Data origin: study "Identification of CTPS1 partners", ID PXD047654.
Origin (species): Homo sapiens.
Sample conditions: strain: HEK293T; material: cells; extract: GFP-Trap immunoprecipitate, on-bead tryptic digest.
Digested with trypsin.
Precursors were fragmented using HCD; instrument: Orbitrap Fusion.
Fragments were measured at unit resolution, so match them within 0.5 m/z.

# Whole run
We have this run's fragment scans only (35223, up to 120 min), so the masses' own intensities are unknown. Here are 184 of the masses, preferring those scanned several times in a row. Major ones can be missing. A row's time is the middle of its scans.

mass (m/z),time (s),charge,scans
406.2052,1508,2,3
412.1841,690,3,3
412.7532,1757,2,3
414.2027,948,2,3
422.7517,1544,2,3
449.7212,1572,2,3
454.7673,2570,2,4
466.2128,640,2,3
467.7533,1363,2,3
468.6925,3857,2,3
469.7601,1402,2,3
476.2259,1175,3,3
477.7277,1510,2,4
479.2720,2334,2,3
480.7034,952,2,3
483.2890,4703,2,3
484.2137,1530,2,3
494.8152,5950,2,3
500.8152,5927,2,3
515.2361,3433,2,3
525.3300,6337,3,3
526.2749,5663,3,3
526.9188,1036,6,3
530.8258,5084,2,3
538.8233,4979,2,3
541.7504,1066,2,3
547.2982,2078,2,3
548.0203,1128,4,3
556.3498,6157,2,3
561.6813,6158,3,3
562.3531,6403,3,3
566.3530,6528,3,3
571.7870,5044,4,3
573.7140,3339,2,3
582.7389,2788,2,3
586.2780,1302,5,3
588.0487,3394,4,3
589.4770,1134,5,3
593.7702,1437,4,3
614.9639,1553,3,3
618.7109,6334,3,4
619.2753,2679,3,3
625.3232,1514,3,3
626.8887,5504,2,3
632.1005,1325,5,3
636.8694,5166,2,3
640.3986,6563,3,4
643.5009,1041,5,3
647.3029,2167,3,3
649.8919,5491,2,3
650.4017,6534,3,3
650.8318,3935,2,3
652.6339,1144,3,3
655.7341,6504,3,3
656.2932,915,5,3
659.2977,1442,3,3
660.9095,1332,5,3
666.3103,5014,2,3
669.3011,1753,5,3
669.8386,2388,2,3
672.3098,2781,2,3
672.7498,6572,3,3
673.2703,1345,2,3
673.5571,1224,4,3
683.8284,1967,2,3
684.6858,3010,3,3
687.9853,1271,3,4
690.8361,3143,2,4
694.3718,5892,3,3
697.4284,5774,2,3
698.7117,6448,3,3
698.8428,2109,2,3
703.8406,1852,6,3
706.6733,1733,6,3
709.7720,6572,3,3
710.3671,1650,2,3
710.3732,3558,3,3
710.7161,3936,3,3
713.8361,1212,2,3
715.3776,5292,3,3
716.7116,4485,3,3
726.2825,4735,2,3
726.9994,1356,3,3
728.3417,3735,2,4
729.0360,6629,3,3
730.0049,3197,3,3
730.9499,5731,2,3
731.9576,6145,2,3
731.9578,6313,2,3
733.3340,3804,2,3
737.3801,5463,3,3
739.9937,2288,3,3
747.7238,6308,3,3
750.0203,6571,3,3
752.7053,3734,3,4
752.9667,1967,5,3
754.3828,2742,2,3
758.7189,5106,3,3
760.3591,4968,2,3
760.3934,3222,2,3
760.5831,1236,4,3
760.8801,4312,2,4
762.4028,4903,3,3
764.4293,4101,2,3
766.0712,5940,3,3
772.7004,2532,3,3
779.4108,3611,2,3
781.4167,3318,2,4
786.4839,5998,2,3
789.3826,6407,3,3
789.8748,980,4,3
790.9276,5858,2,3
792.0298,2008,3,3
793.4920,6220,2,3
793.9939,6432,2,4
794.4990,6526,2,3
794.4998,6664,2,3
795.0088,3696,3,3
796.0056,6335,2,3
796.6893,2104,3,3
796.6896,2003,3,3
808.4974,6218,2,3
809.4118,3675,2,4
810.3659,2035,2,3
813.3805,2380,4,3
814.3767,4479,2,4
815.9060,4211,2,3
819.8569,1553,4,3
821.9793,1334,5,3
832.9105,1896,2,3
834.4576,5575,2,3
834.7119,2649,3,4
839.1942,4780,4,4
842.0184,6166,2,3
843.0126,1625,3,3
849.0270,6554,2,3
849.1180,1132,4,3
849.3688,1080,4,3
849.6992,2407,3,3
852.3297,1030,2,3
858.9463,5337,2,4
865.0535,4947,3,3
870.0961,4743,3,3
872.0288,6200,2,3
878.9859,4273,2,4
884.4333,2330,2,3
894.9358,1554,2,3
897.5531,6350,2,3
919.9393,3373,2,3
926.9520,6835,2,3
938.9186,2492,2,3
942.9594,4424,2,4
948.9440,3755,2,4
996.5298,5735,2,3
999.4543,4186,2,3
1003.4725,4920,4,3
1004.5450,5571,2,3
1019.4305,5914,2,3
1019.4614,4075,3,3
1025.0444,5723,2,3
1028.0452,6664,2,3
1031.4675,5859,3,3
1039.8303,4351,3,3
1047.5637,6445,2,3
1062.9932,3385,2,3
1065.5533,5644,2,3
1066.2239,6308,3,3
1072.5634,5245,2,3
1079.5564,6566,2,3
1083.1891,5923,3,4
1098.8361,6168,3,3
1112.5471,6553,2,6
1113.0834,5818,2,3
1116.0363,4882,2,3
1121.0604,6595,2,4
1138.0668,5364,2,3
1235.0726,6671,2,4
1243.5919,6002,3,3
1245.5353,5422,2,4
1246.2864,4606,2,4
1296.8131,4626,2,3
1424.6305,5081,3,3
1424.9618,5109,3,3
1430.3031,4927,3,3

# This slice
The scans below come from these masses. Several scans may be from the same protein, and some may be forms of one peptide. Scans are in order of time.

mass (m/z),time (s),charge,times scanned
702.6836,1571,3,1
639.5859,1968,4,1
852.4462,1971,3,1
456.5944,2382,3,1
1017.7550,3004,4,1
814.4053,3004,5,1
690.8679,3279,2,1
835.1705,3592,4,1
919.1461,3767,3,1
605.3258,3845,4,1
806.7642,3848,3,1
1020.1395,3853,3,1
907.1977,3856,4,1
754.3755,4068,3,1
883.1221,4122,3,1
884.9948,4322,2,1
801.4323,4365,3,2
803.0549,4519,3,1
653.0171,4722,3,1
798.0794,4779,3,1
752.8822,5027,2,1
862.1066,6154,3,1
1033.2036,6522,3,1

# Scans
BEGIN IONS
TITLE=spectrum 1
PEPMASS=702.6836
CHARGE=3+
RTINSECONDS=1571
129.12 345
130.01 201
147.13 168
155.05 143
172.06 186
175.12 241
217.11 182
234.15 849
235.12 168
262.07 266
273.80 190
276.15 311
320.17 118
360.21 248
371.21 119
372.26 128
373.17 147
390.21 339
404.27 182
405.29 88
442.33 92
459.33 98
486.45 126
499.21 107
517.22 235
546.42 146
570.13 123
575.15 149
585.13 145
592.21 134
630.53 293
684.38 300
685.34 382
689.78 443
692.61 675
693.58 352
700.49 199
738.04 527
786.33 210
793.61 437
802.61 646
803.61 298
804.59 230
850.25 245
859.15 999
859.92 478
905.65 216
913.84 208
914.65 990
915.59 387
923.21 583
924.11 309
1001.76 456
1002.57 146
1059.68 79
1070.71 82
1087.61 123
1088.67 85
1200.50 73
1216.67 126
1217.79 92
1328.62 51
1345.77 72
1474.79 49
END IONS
Identified fragments:
- 147.13: y1 +K
- 276.15: y2 +E
- 404.27: y3 +K
- 517.22: y4 +L
- 1087.61: y9
- 1216.67: y10 +E
- 1345.77: y11 +E
- 1474.79: y12 +E
- 738.04: y12^2+
- 802.61: y13^2+ +E
- 859.15: y14^2+ +L
- 923.21: y15^2+ +Q
- 262.07: b2 +NF
- 390.21: b3 +Q
- 129.12: y1-18
- 1328.62: y11-17
- 372.26: b3-18
- 373.17: b3-17
- 786.33: b13-18^2+
- 234.15: a2
- 1088.67: y9 M+1
- 1217.79: y10 M+1
Proposed peptides:
1) NFQLEEEEQNEAKLKEK, 99%

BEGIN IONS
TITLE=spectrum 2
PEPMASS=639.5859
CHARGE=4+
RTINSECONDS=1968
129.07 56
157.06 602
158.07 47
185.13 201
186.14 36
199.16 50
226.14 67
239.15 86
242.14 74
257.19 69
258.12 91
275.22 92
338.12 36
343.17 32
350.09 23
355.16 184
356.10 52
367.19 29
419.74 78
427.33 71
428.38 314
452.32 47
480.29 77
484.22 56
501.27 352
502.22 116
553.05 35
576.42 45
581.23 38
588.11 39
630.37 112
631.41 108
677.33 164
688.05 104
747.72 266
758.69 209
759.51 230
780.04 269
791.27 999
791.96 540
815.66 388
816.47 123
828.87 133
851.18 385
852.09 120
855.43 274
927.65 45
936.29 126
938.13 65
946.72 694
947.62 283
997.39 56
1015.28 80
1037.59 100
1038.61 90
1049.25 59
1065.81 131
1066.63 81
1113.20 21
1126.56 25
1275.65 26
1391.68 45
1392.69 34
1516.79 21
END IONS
Identified fragments:
- 275.22: y2 +QK
- 501.27: y4 +PE
- 630.37: y5 +E
- 855.43: y7 +PQ
- 428.38: y7^2+
- 997.39: y9 +AA
- 1126.56: y10 +E
- 946.72: y17^2+
- 1015.28: y18^2+ +H
- 677.33: y18^3+
- 1065.81: y19^2+ +T
- 791.27: y21^3+ +LQ
- 828.87: y22^3+ +L
- 185.13: b2 +AL
- 780.04: b14^2+
- 815.66: b15^2+ +A
- 851.18: b16^2+ +A
- 129.07: y1-18
- 257.19: y2-18
- 258.12: y2-17
- 484.22: y4-17
- 157.06: a2
- 747.72: y20-18^3+ or y20-17^3+
- 502.22: y4 M+1
Proposed peptides:
1) ALLQTHPEAQRAIEAAPQEPEQK, 99%

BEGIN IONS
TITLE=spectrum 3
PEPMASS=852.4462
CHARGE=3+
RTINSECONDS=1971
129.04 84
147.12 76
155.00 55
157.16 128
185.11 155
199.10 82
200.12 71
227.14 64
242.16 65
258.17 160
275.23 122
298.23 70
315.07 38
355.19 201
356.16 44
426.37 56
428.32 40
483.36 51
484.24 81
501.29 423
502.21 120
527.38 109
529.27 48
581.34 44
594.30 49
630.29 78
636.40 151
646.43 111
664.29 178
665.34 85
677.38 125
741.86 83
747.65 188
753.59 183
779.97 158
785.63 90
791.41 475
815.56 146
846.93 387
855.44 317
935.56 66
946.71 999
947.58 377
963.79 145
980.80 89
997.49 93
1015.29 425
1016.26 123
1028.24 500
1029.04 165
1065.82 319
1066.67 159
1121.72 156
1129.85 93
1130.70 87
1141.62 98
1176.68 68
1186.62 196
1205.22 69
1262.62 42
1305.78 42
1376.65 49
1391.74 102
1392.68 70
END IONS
Same neutral mass as scan 2, at another charge and at about the same time. The peaks in common include that scan's y7, y7^2+, y9, y17^2+, y18^2+, y18^3+, y19^2+ and y21^3+.
Identified fragments:
- 147.12: y1 +K
- 275.23: y2 +Q
- 501.29: y4 +PE
- 630.29: y5 +E
- 855.44: y7 +PQ
- 428.32: y7^2+
- 997.49: y9 +AA
- 946.71: y17^2+
- 1015.29: y18^2+ +H
- 677.38: y18^3+
- 1065.82: y19^2+ +T
- 1129.85: y20^2+ +Q
- 753.59: y20^3+
- 791.41: y21^3+ +L
- 185.11: b2 +AL
- 298.23: b3 +L
- 426.37: b4 +Q
- 527.38: b5 +T
- 664.29: b6 +H
- 779.97: b14^2+
- 815.56: b15^2+ +A
- 963.79: b18^2+ +APQ
- 1028.24: b19^2+ +E
- 1205.22: b22^2+ +PEQ
- 129.04: y1-18
- 258.17: y2-17
- 483.36: y4-18
- 646.43: b6-18
- 157.16: a2
- 636.40: a6
- 502.21: y4 M+1
- 665.34: b6 M+1
Proposed peptides:
1) ALLQTHPEAQRAIEAAPQEPEQK, 99%

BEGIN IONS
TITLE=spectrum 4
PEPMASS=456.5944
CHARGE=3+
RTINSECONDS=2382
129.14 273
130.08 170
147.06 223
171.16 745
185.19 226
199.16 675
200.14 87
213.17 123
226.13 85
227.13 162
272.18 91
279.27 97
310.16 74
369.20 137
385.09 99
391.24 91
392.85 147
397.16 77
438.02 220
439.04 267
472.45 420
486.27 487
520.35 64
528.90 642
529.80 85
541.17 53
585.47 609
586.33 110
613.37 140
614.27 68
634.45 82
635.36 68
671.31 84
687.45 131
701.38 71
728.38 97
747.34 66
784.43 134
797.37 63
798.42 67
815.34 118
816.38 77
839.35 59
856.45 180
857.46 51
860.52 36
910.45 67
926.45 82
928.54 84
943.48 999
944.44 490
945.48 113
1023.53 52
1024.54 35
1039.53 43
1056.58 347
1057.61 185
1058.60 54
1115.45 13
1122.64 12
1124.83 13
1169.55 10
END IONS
Identified fragments:
- 147.06: y1 +K
- 310.16: y2 +Y
- 613.37: y4 +RF
- 728.38: y5 +D
- 856.45: y6 +Q
- 943.48: y7 +S
- 472.45: y7^2+
- 1056.58: y8 +L
- 528.90: y8^2+
- 1169.55: y9 +I
- 585.47: y9^2+
- 199.16: b2 +VV
- 213.17: b4^2+ +IL
- 129.14: y1-18
- 839.35: y6-17
- 926.45: y7-17
- 1039.53: y8-17
- 369.20: b7-18^2+
- 171.16: a2
- 614.27: y4 M+1
- 857.46: y6 M+1
- 944.44: y7 M+1
- 1057.61: y8 M+1
Proposed peptides:
1) VVILSQDRFYK, 99%

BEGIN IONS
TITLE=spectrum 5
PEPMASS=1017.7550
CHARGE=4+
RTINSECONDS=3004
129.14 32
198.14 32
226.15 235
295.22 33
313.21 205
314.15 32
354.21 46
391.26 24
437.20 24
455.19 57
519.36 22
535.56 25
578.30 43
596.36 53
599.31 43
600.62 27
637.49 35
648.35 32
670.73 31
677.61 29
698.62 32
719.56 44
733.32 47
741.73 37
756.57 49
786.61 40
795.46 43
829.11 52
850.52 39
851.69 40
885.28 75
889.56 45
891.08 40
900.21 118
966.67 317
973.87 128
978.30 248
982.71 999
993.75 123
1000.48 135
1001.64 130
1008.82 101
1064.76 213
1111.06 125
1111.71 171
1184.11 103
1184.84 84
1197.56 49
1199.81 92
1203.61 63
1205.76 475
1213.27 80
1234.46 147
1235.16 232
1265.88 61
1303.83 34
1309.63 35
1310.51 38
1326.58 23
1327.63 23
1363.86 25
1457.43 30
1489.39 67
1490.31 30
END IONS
Identified fragments:
- 391.26: y3 +MLK
- 519.36: y4 +Q
- 648.35: y5 +E
- 795.46: y6 +F
- 1197.56: y10
- 599.31: y10^2+
- 1326.58: y11 +E
- 829.11: y14^2+ +SNE
- 1064.76: y18^2+
- 1265.88: y22^2+
- 1363.86: y24^2+ +PV
- 1489.39: y27^2+ +PGP
- 1111.06: y30^3+ +PKK
- 1205.76: y33^3+ +PSV
- 1234.46: y34^3+ +S
- 455.19: b5
- 1000.48: b30^3+
- 1184.11: b34^3+
- 129.14: y1-18
- 437.20: b5-18
- 1327.63: y11 M+1
Proposed peptides:
1) AAPQSPSVPKKPGPPVLSSDPNM[Oxidation]LSNEEAGHHFEQMLK, 90%

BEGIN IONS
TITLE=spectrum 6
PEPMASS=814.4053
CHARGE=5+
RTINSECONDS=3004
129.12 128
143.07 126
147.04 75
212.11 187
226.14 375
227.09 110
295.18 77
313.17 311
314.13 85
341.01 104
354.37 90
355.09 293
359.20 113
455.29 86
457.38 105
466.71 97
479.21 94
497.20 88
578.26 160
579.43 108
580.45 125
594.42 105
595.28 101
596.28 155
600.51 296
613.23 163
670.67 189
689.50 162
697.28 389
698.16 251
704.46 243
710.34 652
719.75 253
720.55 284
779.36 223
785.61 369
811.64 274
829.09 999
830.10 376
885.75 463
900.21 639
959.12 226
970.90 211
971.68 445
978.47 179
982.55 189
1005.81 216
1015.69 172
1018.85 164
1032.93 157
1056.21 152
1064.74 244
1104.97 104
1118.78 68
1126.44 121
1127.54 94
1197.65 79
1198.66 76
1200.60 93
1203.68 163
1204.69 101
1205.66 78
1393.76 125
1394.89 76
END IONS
Same neutral mass as scan 5, at another charge and at about the same time. Recurring here: scan 5's b5, y10, y14^2+ and y18^2+.
Identified fragments:
- 147.04: y1 +K
- 466.71: y7^2+
- 1126.44: y9 +GH
- 1197.65: y10 +A
- 785.61: y13^2+ +NEE
- 829.09: y14^2+ +S
- 885.75: y15^2+ +L
- 959.12: y16^2+ +M[Oxidation]
- 1064.74: y18^2+ +PN
- 143.07: b2 +AA
- 455.29: b5 +PQS
- 970.90: b20^2+
- 129.12: y1-18
- 212.11: a3
- 1127.54: y9 M+1
Proposed peptides:
1) AAPQSPSVPKKPGPPVLSSDPNM[Oxidation]LSNEEAGHHFEQMLK, 85%

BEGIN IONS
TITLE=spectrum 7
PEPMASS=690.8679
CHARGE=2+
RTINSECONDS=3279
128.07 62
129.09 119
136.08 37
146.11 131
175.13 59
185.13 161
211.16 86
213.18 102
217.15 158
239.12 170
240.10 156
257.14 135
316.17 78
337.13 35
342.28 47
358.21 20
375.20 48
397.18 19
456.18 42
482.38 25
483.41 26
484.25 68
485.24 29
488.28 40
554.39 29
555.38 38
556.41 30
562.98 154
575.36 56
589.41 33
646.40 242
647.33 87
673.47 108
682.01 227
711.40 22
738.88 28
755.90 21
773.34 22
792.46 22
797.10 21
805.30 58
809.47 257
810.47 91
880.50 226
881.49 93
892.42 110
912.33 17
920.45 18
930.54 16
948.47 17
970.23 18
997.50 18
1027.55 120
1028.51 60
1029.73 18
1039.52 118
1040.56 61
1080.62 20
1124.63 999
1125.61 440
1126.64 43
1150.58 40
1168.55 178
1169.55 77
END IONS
Identified fragments:
- 175.13: y1 +R
- 375.20: y3 +TV
- 488.28: y4 +L
- 589.41: y5 +T
- 646.40: y6 +G
- 809.47: y7 +Y
- 880.50: y8 +A
- 1027.55: y9 +F
- 1124.63: y10 +P
- 562.98: y10^2+
- 257.14: b2 +QQ
- 358.21: y3-17
- 239.12: b2-18
- 337.13: b3-17
- 484.25: b4-17
- 555.38: b5-17
- 682.01: prec-18^2+
- 136.08: imm. Y
- 485.24: b4-17 M+1
- 647.33: y6 M+1
- 810.47: y7 M+1
- 881.49: y8 M+1
- 1028.51: y9 M+1
- 1125.61: y10 M+1
Proposed peptides:
1) QQPFAYGTLTVR, 99%

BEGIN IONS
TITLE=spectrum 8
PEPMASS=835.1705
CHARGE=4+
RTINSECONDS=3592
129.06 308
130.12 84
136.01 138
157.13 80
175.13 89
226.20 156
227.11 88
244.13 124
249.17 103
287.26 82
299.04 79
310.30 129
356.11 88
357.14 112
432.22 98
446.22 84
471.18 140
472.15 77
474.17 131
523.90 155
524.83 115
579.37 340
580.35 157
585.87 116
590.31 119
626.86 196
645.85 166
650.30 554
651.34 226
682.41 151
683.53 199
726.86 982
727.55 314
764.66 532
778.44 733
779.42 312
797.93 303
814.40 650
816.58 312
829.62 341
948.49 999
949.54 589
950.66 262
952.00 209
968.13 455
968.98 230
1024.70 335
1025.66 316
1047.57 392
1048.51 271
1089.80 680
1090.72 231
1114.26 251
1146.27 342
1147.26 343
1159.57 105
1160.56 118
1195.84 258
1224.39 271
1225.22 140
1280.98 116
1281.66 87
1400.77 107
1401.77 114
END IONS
Identified fragments:
- 175.13: y1 +R
- 432.22: y3 +QE
- 579.37: y4 +F
- 650.30: y5 +A
- 778.44: y6 +Q
- 446.22: y7^2+ +L
- 948.49: y8 +G
- 1047.57: y9 +V
- 1160.56: y10 +I
- 244.13: b2 +KD
- 1089.80: b19^2+
- 726.86: b19^3+
- 1146.27: b20^2+ +I
- 764.66: b20^3+
- 1195.84: b21^2+ +V
- 1224.39: b22^2+ +G
- 1280.98: b23^2+ +L
- 157.13: y1-18
- 1114.26: y19-18^2+
- 226.20: b2-18 or b4-18^2+
- 136.01: imm. Y
- 580.35: y4 M+1
- 651.34: y5 M+1
- 779.42: y6 M+1
- 949.54: y8 M+1
- 1048.51: y9 M+1
Proposed peptides:
1) KDPQGLGLHFYKHGEPEEDIVGLQAFQER, 90%

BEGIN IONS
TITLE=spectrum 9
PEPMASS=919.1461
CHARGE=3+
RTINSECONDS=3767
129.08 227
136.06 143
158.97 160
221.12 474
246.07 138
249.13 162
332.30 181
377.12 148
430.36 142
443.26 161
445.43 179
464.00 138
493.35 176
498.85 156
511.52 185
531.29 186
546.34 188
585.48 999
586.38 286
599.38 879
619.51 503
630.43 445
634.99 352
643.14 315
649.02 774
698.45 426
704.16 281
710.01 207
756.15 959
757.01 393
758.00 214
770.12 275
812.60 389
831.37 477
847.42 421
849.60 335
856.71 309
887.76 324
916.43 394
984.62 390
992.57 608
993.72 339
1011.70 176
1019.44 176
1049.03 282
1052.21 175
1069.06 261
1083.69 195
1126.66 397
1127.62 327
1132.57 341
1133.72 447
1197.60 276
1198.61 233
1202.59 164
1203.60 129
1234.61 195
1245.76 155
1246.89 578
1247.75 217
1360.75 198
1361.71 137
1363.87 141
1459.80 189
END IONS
Identified fragments:
- 332.30: y4
- 445.43: y5 +I
- 546.34: y6 +T
- 916.43: y10
- 1132.57: y12 +SE
- 1245.76: y13 +I
- 1360.75: y14 +D
- 1459.80: y15 +V
- 1083.69: y21^2+
- 158.97: b2 +SA
- 1197.60: b11
- 599.38: b11^2+
- 649.02: b12^2+ +V
- 698.45: b13^2+ +V
- 756.15: b14^2+ +D
- 812.60: b15^2+ +I
- 643.14: b18^3+ +SES
- 992.57: b19^2+ +G
- 1049.03: b20^2+ +L
- 129.08: y1-18
- 246.07: a3
- 1198.61: b11 M+1
- 1361.71: y14 M+1
Proposed peptides:
1) SADTQSISRNHVVDISESGLITIAGGK, 99%

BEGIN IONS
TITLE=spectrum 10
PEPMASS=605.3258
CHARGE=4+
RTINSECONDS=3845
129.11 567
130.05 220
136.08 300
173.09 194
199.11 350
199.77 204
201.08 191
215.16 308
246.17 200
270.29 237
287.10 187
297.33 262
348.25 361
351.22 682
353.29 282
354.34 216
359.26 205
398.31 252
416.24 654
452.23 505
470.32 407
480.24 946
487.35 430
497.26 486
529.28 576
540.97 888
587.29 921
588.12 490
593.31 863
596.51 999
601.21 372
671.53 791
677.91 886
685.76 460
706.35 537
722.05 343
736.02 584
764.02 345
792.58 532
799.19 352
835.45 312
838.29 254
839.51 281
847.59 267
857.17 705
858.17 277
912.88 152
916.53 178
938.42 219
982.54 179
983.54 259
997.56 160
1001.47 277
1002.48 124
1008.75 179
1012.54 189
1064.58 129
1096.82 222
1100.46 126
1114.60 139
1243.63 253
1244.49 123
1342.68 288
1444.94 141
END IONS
Identified fragments:
- 351.22: y3 +GM[Oxidation]K
- 480.24: y4 +E
- 593.31: y5 +I
- 297.33: y5^2+
- 706.35: y6 +I
- 835.45: y7 +E
- 270.29: b3 +GVI
- 470.32: b5 +TV
- 671.53: b13^2+
- 736.02: b14^2+ +E
- 792.58: b15^2+ +L
- 857.17: b16^2+ +E
- 353.29: b4-18
- 982.54: b10-17
- 129.11: a2 or y1-18
- 601.21: prec-18^4+
Proposed peptides:
1) GVITVKDGKTLNDELEIIEGM[Oxidation]K, 90%

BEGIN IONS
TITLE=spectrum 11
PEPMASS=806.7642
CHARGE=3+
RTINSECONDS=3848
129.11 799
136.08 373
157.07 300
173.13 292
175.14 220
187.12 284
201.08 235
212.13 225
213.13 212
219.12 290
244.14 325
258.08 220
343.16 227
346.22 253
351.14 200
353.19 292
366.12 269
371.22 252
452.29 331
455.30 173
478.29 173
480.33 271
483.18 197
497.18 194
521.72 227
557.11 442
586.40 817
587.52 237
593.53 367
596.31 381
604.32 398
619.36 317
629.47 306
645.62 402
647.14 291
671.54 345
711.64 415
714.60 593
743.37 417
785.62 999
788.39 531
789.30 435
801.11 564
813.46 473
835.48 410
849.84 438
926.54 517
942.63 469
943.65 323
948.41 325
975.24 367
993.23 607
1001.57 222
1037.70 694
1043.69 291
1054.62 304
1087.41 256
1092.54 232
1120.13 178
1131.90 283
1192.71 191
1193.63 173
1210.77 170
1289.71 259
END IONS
The same neutral mass as scan 10, at another charge and at about the same time. The peaks in common include that scan's b13^2+, y3, y4, y5 and y7.
Identified fragments:
- 351.14: y3 +GM[Oxidation]K
- 480.33: y4 +E
- 593.53: y5 +I
- 835.48: y7 +EI
- 948.41: y8 +L
- 1192.71: y10 +DE
- 975.24: y17^2+
- 1131.90: y20^2+ +ITV
- 157.07: b2 +GV
- 371.22: b4 +IT
- 557.11: b11^2+
- 671.54: b13^2+ +ND
- 647.14: b18^3+
- 353.19: b4-18
- 452.29: b5-18
- 343.16: a4
- 129.11: a2 or y1-18
- 801.11: prec-18^3+
- 1193.63: y10 M+1
Proposed peptides:
1) GVITVKDGKTLNDELEIIEGM[Oxidation]K, 99%

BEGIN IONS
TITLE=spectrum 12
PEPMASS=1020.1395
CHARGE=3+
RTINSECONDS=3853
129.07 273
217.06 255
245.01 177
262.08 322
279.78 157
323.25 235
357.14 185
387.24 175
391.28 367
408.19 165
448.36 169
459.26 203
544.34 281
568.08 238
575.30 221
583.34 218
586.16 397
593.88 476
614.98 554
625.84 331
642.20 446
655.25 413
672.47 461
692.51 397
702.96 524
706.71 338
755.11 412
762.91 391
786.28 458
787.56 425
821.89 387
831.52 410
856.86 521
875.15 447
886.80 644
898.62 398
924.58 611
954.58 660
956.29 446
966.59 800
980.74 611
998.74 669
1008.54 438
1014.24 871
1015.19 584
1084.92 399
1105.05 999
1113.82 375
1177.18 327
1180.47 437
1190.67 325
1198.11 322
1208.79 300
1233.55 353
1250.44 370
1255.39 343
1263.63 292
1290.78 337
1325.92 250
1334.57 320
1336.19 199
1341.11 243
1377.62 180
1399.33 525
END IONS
Identified fragments:
- 544.34: y4
- 672.47: y5 +Q
- 787.56: y6 +D
- 966.59: y15^2+
- 1105.05: y17^2+ +FE
- 1233.55: y19^2+ +AW
- 1334.57: y21^2+ +SD
- 262.08: b2 +M[Oxidation]N
- 391.28: b3 +E
- 1255.39: b10
- 692.51: b11^2+ +K
- 129.07: y1-18
- 245.01: b2-17
- 575.30: b5-18
- 1290.78: y10 or y20^2+
Proposed peptides:
1) M[Oxidation]NESDAWFEEKQQQFENLDQQLRK isolated at M+1, 55%
2) M[Oxidation]NESDAWFEEKQQQ[Deamidated]FENLDQQLRK, 15%
3) M[Oxidation]NESDAWFEEKQ[Deamidated]QQFENLDQQLRK, 10%
4) M[Oxidation]NESDAWFEEKQQ[Deamidated]QFENLDQQLRK, 10%
Either deamidation, or the instrument picked a heavier isotope.

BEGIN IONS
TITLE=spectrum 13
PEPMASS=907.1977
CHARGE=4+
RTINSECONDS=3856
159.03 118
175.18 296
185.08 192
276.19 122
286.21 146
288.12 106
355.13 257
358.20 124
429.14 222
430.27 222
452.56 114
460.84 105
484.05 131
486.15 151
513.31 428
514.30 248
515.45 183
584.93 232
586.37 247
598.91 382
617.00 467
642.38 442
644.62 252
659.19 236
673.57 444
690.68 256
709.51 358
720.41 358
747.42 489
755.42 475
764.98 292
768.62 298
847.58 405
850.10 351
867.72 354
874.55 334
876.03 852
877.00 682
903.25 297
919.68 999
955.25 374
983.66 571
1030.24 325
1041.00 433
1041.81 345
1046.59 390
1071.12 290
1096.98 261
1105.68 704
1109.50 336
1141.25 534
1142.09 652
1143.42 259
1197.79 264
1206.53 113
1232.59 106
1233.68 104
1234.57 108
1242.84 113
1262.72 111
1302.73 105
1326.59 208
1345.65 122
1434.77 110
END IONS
Identified fragments:
- 175.18: y1 +R
- 288.12: y2 +I
- 513.31: y4 +PQ
- 642.38: y5 +E
- 755.42: y6 +I
- 1434.77: y12
- 768.62: y13^2+ +T
- 847.58: y15^2+ +SA
- 876.03: y16^2+ +G
- 919.68: y17^2+ +S
- 955.25: y18^2+ +A
- 983.66: y19^2+ +G
- 1041.00: y20^2+ +D
- 1105.68: y21^2+ +E
- 1141.25: y22^2+ +A
- 1197.79: y23^2+ +L
- 1142.09: y31^3+
- 747.42: b6
- 1232.59: b10
- 617.00: b10^2+
- 1345.65: b11 +L
- 673.57: b11^2+
- 1071.12: b30^3+
- 185.08: b2-18
- 286.21: b3-18
- 276.19: a3
- 159.03: imm. W
Proposed peptides:
1) TTTWTRPIM[Oxidation]QLAEDGASGSATNSNNHLIEPQIR, 99%

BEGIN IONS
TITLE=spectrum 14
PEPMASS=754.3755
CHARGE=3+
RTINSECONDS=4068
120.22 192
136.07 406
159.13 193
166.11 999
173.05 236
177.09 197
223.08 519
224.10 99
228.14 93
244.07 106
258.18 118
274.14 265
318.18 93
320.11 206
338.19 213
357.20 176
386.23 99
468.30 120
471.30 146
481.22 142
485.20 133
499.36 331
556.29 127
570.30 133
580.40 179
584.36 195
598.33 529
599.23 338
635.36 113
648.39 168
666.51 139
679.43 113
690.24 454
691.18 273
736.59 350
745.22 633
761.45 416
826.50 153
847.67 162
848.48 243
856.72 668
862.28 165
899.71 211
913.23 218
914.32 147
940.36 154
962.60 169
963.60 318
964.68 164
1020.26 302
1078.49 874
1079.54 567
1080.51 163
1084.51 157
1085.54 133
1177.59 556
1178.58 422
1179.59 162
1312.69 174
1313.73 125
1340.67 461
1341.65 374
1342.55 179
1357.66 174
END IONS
Identified fragments:
- 166.11: y1 +F
- 223.08: y2 +G
- 338.19: y3 +D
- 1084.51: y9
- 258.18: b2 +RT
- 386.23: b3 +Q
- 499.36: b4 +I
- 598.33: b5 +V
- 761.45: b6 +Y
- 848.48: b7 +S
- 963.60: b8 +D
- 1078.49: b9 +D
- 1177.59: b10 +V
- 1340.67: b11 +Y
- 856.72: b14^2+ +KEN
- 913.23: b15^2+ +L
- 962.60: b16^2+ +V
- 1020.26: b17^2+ +D
- 320.11: y3-18
- 481.22: b4-18
- 847.67: b14-18^2+
- 471.30: a4
- 580.40: b5-18 or b10-18^2+
- 120.22: imm. F
- 136.07: imm. Y
- 964.68: b8 M+1
- 1079.54: b9 M+1
- 1085.54: y9 M+1
- 1178.58: b10 M+1
- 1341.65: b11 M+1
Proposed peptides:
1) RTQIVYSDDVYKENLVDGF, 99%

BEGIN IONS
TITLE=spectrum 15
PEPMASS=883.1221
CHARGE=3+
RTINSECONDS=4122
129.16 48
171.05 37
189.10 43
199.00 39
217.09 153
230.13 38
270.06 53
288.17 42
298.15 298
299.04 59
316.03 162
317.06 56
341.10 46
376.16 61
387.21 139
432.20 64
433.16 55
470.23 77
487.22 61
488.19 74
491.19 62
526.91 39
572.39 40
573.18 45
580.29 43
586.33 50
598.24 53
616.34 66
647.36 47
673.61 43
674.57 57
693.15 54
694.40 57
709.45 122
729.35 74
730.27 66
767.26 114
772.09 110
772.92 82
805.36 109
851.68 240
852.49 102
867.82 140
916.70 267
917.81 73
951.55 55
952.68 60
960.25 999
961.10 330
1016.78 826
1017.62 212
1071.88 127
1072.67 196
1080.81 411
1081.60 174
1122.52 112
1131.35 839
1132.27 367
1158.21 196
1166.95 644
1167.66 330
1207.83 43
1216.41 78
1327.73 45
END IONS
Identified fragments:
- 376.16: y3 +KTK
- 491.19: y4 +D
- 647.36: y6 +GV
- 709.45: y14^2+
- 767.26: y15^2+ +D
- 851.68: y17^2+ +AV
- 916.70: y18^2+ +E
- 960.25: y19^2+ +S
- 1016.78: y20^2+ +L
- 1080.81: y21^2+ +Q
- 1131.35: y22^2+ +T
- 1166.95: y23^2+ +A
- 1216.41: y24^2+ +V
- 217.09: b2 +DT
- 316.03: b3 +V
- 387.21: b4 +A
- 488.19: b5 +T
- 616.34: b6 +Q
- 729.35: b7 +L
- 129.16: y1-18
- 230.13: y2-18
- 572.39: y5-18
- 805.36: y24-18^3+
- 199.00: b2-18
- 298.15: b3-18
- 470.23: b5-18
- 598.24: b6-18
- 189.10: a2
- 288.17: a3
- 1122.52: y22-18^2+ or y22-17^2+
Proposed peptides:
1) DTVATQLSEAVDATRGAVQSGVDKTK, 99%

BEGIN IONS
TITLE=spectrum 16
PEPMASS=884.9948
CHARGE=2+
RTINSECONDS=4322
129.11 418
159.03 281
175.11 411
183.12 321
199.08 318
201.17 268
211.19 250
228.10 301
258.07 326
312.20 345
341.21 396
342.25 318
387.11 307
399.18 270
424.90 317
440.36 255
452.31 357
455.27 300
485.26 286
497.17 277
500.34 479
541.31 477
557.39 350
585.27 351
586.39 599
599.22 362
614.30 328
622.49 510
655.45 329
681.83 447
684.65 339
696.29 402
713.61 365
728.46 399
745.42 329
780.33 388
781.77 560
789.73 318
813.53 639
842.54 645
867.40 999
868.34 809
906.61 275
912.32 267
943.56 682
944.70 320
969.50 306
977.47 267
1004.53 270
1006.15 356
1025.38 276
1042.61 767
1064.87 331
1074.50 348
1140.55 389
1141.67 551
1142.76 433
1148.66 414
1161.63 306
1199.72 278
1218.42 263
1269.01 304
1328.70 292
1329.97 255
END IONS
Identified fragments: no ion series assigned
Proposed peptides: not identified

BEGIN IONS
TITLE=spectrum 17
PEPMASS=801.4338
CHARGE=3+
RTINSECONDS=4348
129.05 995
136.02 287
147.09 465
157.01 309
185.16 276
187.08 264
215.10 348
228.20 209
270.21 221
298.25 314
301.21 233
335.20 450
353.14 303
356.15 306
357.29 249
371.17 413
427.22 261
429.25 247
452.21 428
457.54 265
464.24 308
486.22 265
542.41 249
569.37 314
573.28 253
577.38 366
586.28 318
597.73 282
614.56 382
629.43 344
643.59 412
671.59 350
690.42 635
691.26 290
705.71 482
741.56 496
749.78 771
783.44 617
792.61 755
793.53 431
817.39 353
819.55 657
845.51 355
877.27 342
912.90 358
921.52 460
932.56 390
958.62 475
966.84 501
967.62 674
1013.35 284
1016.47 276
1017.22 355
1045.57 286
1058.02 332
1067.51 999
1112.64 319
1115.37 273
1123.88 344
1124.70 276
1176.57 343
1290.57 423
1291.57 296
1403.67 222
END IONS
Against scan 11, the neutral mass is about 15.99 Da lighter. Shared peaks include that scan's b2, b4 and b13^2+. Shifted by that mass: scan 11's y3 to 335.20, y4 to 464.24, y5 to 577.38, y7 to 819.55, y8 to 932.56.
Identified fragments:
- 147.09: y1 +K
- 335.20: y3 +GM
- 464.24: y4 +E
- 577.38: y5 +I
- 690.42: y6 +I
- 819.55: y7 +E
- 932.56: y8 +L
- 1176.57: y10 +DE
- 1290.57: y11 +N
- 1403.67: y12 +L
- 817.39: y14^2+ +KT
- 845.51: y15^2+ +G
- 966.84: y17^2+ +KD
- 1016.47: y18^2+ +V
- 1067.51: y19^2+ +T
- 1123.88: y20^2+ +I
- 749.78: y20^3+
- 157.01: b2 +GV
- 270.21: b3 +I
- 371.17: b4 +T
- 1112.64: b11
- 671.59: b13^2+ +ND
- 792.61: b15^2+ +EL
- 129.05: a2 or y1-18
- 691.26: y6 M+1
- 1291.57: y11 M+1
Proposed peptides:
1) GVITVKDGKTLNDELEIIEGMK, 99%

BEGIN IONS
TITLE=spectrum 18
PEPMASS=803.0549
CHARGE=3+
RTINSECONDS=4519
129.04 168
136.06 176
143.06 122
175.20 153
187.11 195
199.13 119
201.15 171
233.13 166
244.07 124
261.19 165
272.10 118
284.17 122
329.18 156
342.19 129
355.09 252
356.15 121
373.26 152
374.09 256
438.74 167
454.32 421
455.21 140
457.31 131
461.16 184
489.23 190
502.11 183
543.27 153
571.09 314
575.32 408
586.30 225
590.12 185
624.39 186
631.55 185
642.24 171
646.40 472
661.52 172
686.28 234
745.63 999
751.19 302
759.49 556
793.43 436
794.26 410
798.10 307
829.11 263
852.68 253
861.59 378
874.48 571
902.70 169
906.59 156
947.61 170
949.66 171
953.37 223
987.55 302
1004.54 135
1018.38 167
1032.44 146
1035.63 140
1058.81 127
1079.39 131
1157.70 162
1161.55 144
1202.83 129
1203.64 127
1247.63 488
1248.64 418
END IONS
Identified fragments:
- 175.20: y1 +R
- 461.16: y4 +QTG
- 575.32: y5 +N
- 646.40: y6 +A
- 759.49: y7 +I
- 874.48: y8 +D
- 987.55: y9 +L
- 1247.63: y11 +PY
- 624.39: y11^2+
- 861.59: y15^2+
- 1018.38: y18^2+ +VVD
- 143.06: b2 +AA
- 272.10: b3 +E
- 373.26: b4 +T
- 686.28: b7 +VVD
- 355.09: b4-18
- 454.32: b5-18
- 244.07: a3
- 136.06: imm. Y
- 455.21: b5-18 M+1
- 1248.64: y11 M+1
Proposed peptides:
1) AAETVVDPEM[Oxidation]TPYLDIANQTGR, 99%

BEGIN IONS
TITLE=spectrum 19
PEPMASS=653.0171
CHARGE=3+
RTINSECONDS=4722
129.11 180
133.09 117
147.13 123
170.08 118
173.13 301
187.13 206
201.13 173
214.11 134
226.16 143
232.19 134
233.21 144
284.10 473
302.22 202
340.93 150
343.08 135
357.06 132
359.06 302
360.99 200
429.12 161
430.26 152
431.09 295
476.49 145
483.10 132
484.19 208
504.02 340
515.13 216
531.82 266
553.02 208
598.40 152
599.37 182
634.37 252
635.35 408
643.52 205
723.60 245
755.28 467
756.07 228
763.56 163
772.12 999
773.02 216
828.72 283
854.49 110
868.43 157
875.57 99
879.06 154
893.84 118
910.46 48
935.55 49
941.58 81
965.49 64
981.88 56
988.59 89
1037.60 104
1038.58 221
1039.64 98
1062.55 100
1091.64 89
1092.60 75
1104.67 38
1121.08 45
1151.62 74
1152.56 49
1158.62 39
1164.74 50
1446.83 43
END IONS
Identified fragments:
- 147.13: y1 +K
- 1104.67: y9
- 723.60: y12^2+ +PDE
- 772.12: y13^2+ +P
- 515.13: y13^3+
- 828.72: y14^2+ +L
- 879.06: y15^2+ +T
- 935.55: y16^2+ +I
- 201.13: b2 +SI
- 302.22: b3 +T
- 635.35: b11^2+
- 129.11: y1-18
- 284.10: b3-18
- 173.13: a2
- 484.19: b9^2+ or a5
- 553.02: y9^2+ or y14^3+
Proposed peptides:
1) SITLPPDEIFRNLENAK, 99%

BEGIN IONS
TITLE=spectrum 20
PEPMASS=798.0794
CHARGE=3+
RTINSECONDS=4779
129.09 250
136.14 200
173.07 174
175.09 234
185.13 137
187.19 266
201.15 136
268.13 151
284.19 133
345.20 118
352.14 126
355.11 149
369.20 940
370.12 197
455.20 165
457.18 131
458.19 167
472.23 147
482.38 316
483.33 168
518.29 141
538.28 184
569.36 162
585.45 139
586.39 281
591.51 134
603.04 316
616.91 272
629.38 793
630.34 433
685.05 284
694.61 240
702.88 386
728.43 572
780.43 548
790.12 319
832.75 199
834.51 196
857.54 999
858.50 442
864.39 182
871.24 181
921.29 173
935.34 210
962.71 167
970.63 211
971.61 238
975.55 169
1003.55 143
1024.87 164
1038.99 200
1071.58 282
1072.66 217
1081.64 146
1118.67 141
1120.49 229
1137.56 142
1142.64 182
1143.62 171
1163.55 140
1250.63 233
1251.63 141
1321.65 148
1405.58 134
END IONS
Identified fragments:
- 175.09: y1 +R
- 369.20: y3 +PP
- 185.13: y3^2+
- 482.38: y4 +L
- 629.38: y5 +F
- 728.43: y6 +V
- 857.54: y7 +E
- 970.63: y8 +I
- 1071.58: y9 +T
- 1142.64: y10 +A
- 1137.56: b11
- 569.36: b11^2+
- 1250.63: b12 +I
- 1321.65: b13 +A
- 1120.49: b11-17
- 616.91: b12-18^2+
- 702.88: b14-18^2+
- 1003.55: b19-18^2+
- 136.14: imm. Y
- 370.12: y3 M+1
- 630.34: y5 M+1
- 858.50: y7 M+1
- 1072.66: y9 M+1
- 1251.63: b12 M+1
Proposed peptides:
1) GTGNDNYRTTGIATIEVFLPPR, 99%

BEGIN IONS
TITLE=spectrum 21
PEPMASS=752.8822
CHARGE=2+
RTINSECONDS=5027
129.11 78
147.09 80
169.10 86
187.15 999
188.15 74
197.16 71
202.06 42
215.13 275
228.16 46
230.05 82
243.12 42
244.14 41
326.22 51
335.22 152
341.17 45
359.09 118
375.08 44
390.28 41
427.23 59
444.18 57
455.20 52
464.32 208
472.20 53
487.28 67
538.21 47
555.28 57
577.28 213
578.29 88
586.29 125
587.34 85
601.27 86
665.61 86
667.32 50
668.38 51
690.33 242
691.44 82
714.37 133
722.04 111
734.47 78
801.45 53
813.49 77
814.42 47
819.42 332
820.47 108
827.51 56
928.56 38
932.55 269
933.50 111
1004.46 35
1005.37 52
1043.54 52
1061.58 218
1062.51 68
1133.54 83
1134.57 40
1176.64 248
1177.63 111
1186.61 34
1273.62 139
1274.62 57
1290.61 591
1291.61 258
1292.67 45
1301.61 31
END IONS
Compared with scan 17, the neutral mass is about 897.53 Da lighter. Recurring here: that scan's y3, y4, y5, y6, y7, y8, y10 and y11. Shifted by that mass: scan 17's b11 to 215.13 (b2 here).
Identified fragments:
- 147.09: y1 +K
- 335.22: y3 +GM
- 464.32: y4 +E
- 577.28: y5 +I
- 690.33: y6 +I
- 819.42: y7 +E
- 932.55: y8 +L
- 1061.58: y9 +E
- 1176.64: y10 +D
- 1290.61: y11 +N
- 215.13: b2 +TL
- 444.18: b4 +ND
- 928.56: b8
- 129.11: y1-18
- 801.45: y7-18
- 1043.54: y9-18
- 1273.62: y11-17
- 197.16: b2-18
- 427.23: b4-17
- 555.28: b5-18
- 668.38: b6-18
- 187.15: a2
- 578.29: y5 M+1
- 691.44: y6 M+1
- 820.47: y7 M+1
- 933.50: y8 M+1
- 1062.51: y9 M+1
- 1177.63: y10 M+1
- 1274.62: y11-17 M+1
- 1291.61: y11 M+1
Proposed peptides:
1) TLNDELEIIEGMK, 99%

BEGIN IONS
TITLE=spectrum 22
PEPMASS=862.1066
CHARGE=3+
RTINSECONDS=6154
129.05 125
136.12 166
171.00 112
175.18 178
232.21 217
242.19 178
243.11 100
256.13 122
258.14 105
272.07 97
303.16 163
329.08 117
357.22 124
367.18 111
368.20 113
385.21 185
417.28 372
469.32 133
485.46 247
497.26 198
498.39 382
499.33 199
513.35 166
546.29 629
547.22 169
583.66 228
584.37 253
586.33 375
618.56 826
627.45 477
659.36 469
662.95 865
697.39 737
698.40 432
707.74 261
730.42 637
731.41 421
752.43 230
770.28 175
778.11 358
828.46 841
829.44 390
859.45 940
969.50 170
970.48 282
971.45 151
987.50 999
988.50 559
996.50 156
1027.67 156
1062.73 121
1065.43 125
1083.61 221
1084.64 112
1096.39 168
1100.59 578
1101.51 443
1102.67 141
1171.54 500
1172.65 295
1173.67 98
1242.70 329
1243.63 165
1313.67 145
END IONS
Identified fragments:
- 175.18: y1 +R
- 232.21: y2 +G
- 303.16: y3 +A
- 417.28: y4 +N
- 546.29: y5 +E
- 659.36: y6 +L
- 730.42: y7 +A
- 859.45: y8 +E
- 987.50: y9 +Q
- 1100.59: y10 +L
- 1171.54: y11 +A
- 586.33: y11^2+
- 1242.70: y12 +A
- 1313.67: y13 +A
- 272.07: b3 +PSS
- 385.21: b4 +L
- 498.39: b5 +L
- 697.39: b8 +GAA
- 828.46: b9 +M
- 996.50: b11 +PA
- 1083.61: b12 +S
- 707.74: b16^2+
- 969.50: y9-18
- 970.48: y9-17
- 367.18: b4-18
- 627.45: b14-18^2+
- 662.95: b15-18^2+
- 357.22: a4
- 547.22: y5 M+1
- 698.40: b8 M+1
- 829.44: b9 M+1
- 971.45: y9-17 M+1
- 988.50: y9 M+1
- 1101.51: y10 M+1
- 1172.65: y11 M+1
- 1243.63: y12 M+1
Proposed peptides:
1) PSSLLGAAMPASTSAAALQEALENAGR, 99%

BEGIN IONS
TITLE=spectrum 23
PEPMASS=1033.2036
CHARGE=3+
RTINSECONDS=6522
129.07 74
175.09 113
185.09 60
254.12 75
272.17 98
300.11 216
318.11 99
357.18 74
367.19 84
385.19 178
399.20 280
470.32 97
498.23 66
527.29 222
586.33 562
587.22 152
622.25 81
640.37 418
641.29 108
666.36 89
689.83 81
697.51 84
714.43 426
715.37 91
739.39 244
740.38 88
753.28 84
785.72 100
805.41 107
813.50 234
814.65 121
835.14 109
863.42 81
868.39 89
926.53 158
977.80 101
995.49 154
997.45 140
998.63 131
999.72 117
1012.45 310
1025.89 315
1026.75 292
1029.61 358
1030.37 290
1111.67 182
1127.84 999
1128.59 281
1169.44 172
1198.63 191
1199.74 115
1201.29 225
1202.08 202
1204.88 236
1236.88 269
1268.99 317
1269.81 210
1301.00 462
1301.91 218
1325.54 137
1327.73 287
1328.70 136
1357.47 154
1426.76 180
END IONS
Relative to scan 22, the neutral mass is about 513.29 Da heavier. Recurring here: scan 22's b3, b4, b8 and y1.
Identified fragments:
- 175.09: y1 +R
- 835.14: y15^2+
- 1127.84: y22^2+
- 1201.29: y23^2+ +M[Oxidation]
- 1236.88: y24^2+ +A
- 1301.00: y26^2+ +GA
- 1357.47: y27^2+ +L
- 185.09: b2 +PS
- 272.17: b3 +S
- 385.19: b4 +L
- 697.51: b8
- 1012.45: b11 +M[Oxidation]PA
- 254.12: b3-18
- 367.19: b4-18
- 1204.88: b26-18^2+
- 357.18: a4
- 470.32: a5
- 527.29: a6
Proposed peptides:
1) PSSLLGAAM[Oxidation]PASTSAAALQEALENAGRLIDR, 90%

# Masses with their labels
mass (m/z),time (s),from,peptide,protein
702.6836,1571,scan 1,NFQLEEEEQNEAKLKEK,NUB1
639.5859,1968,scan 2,ALLQTHPEAQRAIEAAPQEPEQK,FLYWCH2
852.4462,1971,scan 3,ALLQTHPEAQRAIEAAPQEPEQK,FLYWCH2
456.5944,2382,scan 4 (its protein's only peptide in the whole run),VVILSQDRFYK,UCK1 (rests on one peptide)
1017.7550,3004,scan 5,AAPQSPSVPKKPGPPVLSSDPNM[Oxidation]LSNEEAGHHFEQMLK,NUP155
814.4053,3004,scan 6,AAPQSPSVPKKPGPPVLSSDPNM[Oxidation]LSNEEAGHHFEQMLK,NUP155
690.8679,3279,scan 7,QQPFAYGTLTVR,PANK4
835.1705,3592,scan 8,KDPQGLGLHFYKHGEPEEDIVGLQAFQER,NUP155
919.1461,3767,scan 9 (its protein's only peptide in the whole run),SADTQSISRNHVVDISESGLITIAGGK,GPD2 (rests on one peptide)
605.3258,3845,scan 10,GVITVKDGKTLNDELEIIEGM[Oxidation]K,HSPD1
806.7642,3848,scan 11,GVITVKDGKTLNDELEIIEGM[Oxidation]K,HSPD1
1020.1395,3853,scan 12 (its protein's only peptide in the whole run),M[Oxidation]NESDAWFEEKQQQFENLDQQLRK isolated at M+1 (uncertain),SNX2 (rests on one peptide)
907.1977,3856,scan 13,TTTWTRPIM[Oxidation]QLAEDGASGSATNSNNHLIEPQIR,NEDD4L
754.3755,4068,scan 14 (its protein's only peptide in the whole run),RTQIVYSDDVYKENLVDGF,NELFE (rests on one peptide)
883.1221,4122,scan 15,DTVATQLSEAVDATRGAVQSGVDKTK,PLIN3
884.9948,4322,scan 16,no label,-
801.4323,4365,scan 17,GVITVKDGKTLNDELEIIEGMK,HSPD1
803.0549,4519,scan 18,AAETVVDPEM[Oxidation]TPYLDIANQTGR,NUB1
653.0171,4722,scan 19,SITLPPDEIFRNLENAK,PANK4
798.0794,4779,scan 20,GTGNDNYRTTGIATIEVFLPPR,NUB1
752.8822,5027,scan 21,TLNDELEIIEGMK,HSPD1
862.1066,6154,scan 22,PSSLLGAAMPASTSAAALQEALENAGR,NUP155
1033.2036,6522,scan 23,PSSLLGAAM[Oxidation]PASTSAAALQEALENAGRLIDR,NUP155

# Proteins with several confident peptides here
- Scans 1, 18 and 20: 3 peptides of NEDD8 ultimate buster 1 (NUB1, Q9Y5A7). These scans cover residues 71-92, 168-184 and 200-221 of its 615 residues.
- Scans 5, 6, 8, 22 and 23: 4 peptides of Nuclear pore complex protein Nup155 (NUP155, O75694). These scans cover residues 2-32, 940-968 and 988-1025 of its 1391 residues.
- Scans 7 and 19: 2 peptides of 4'-phosphopantetheine phosphatase (PANK4, Q9NVE7). These scans cover residues 19-35 and 493-504 of its 773 residues.
- Scans 10, 11, 17 and 21: 2 peptides of 60 kDa heat shock protein, mitochondrial (HSPD1, P10809). These scans cover residues 197-218 of its 573 residues.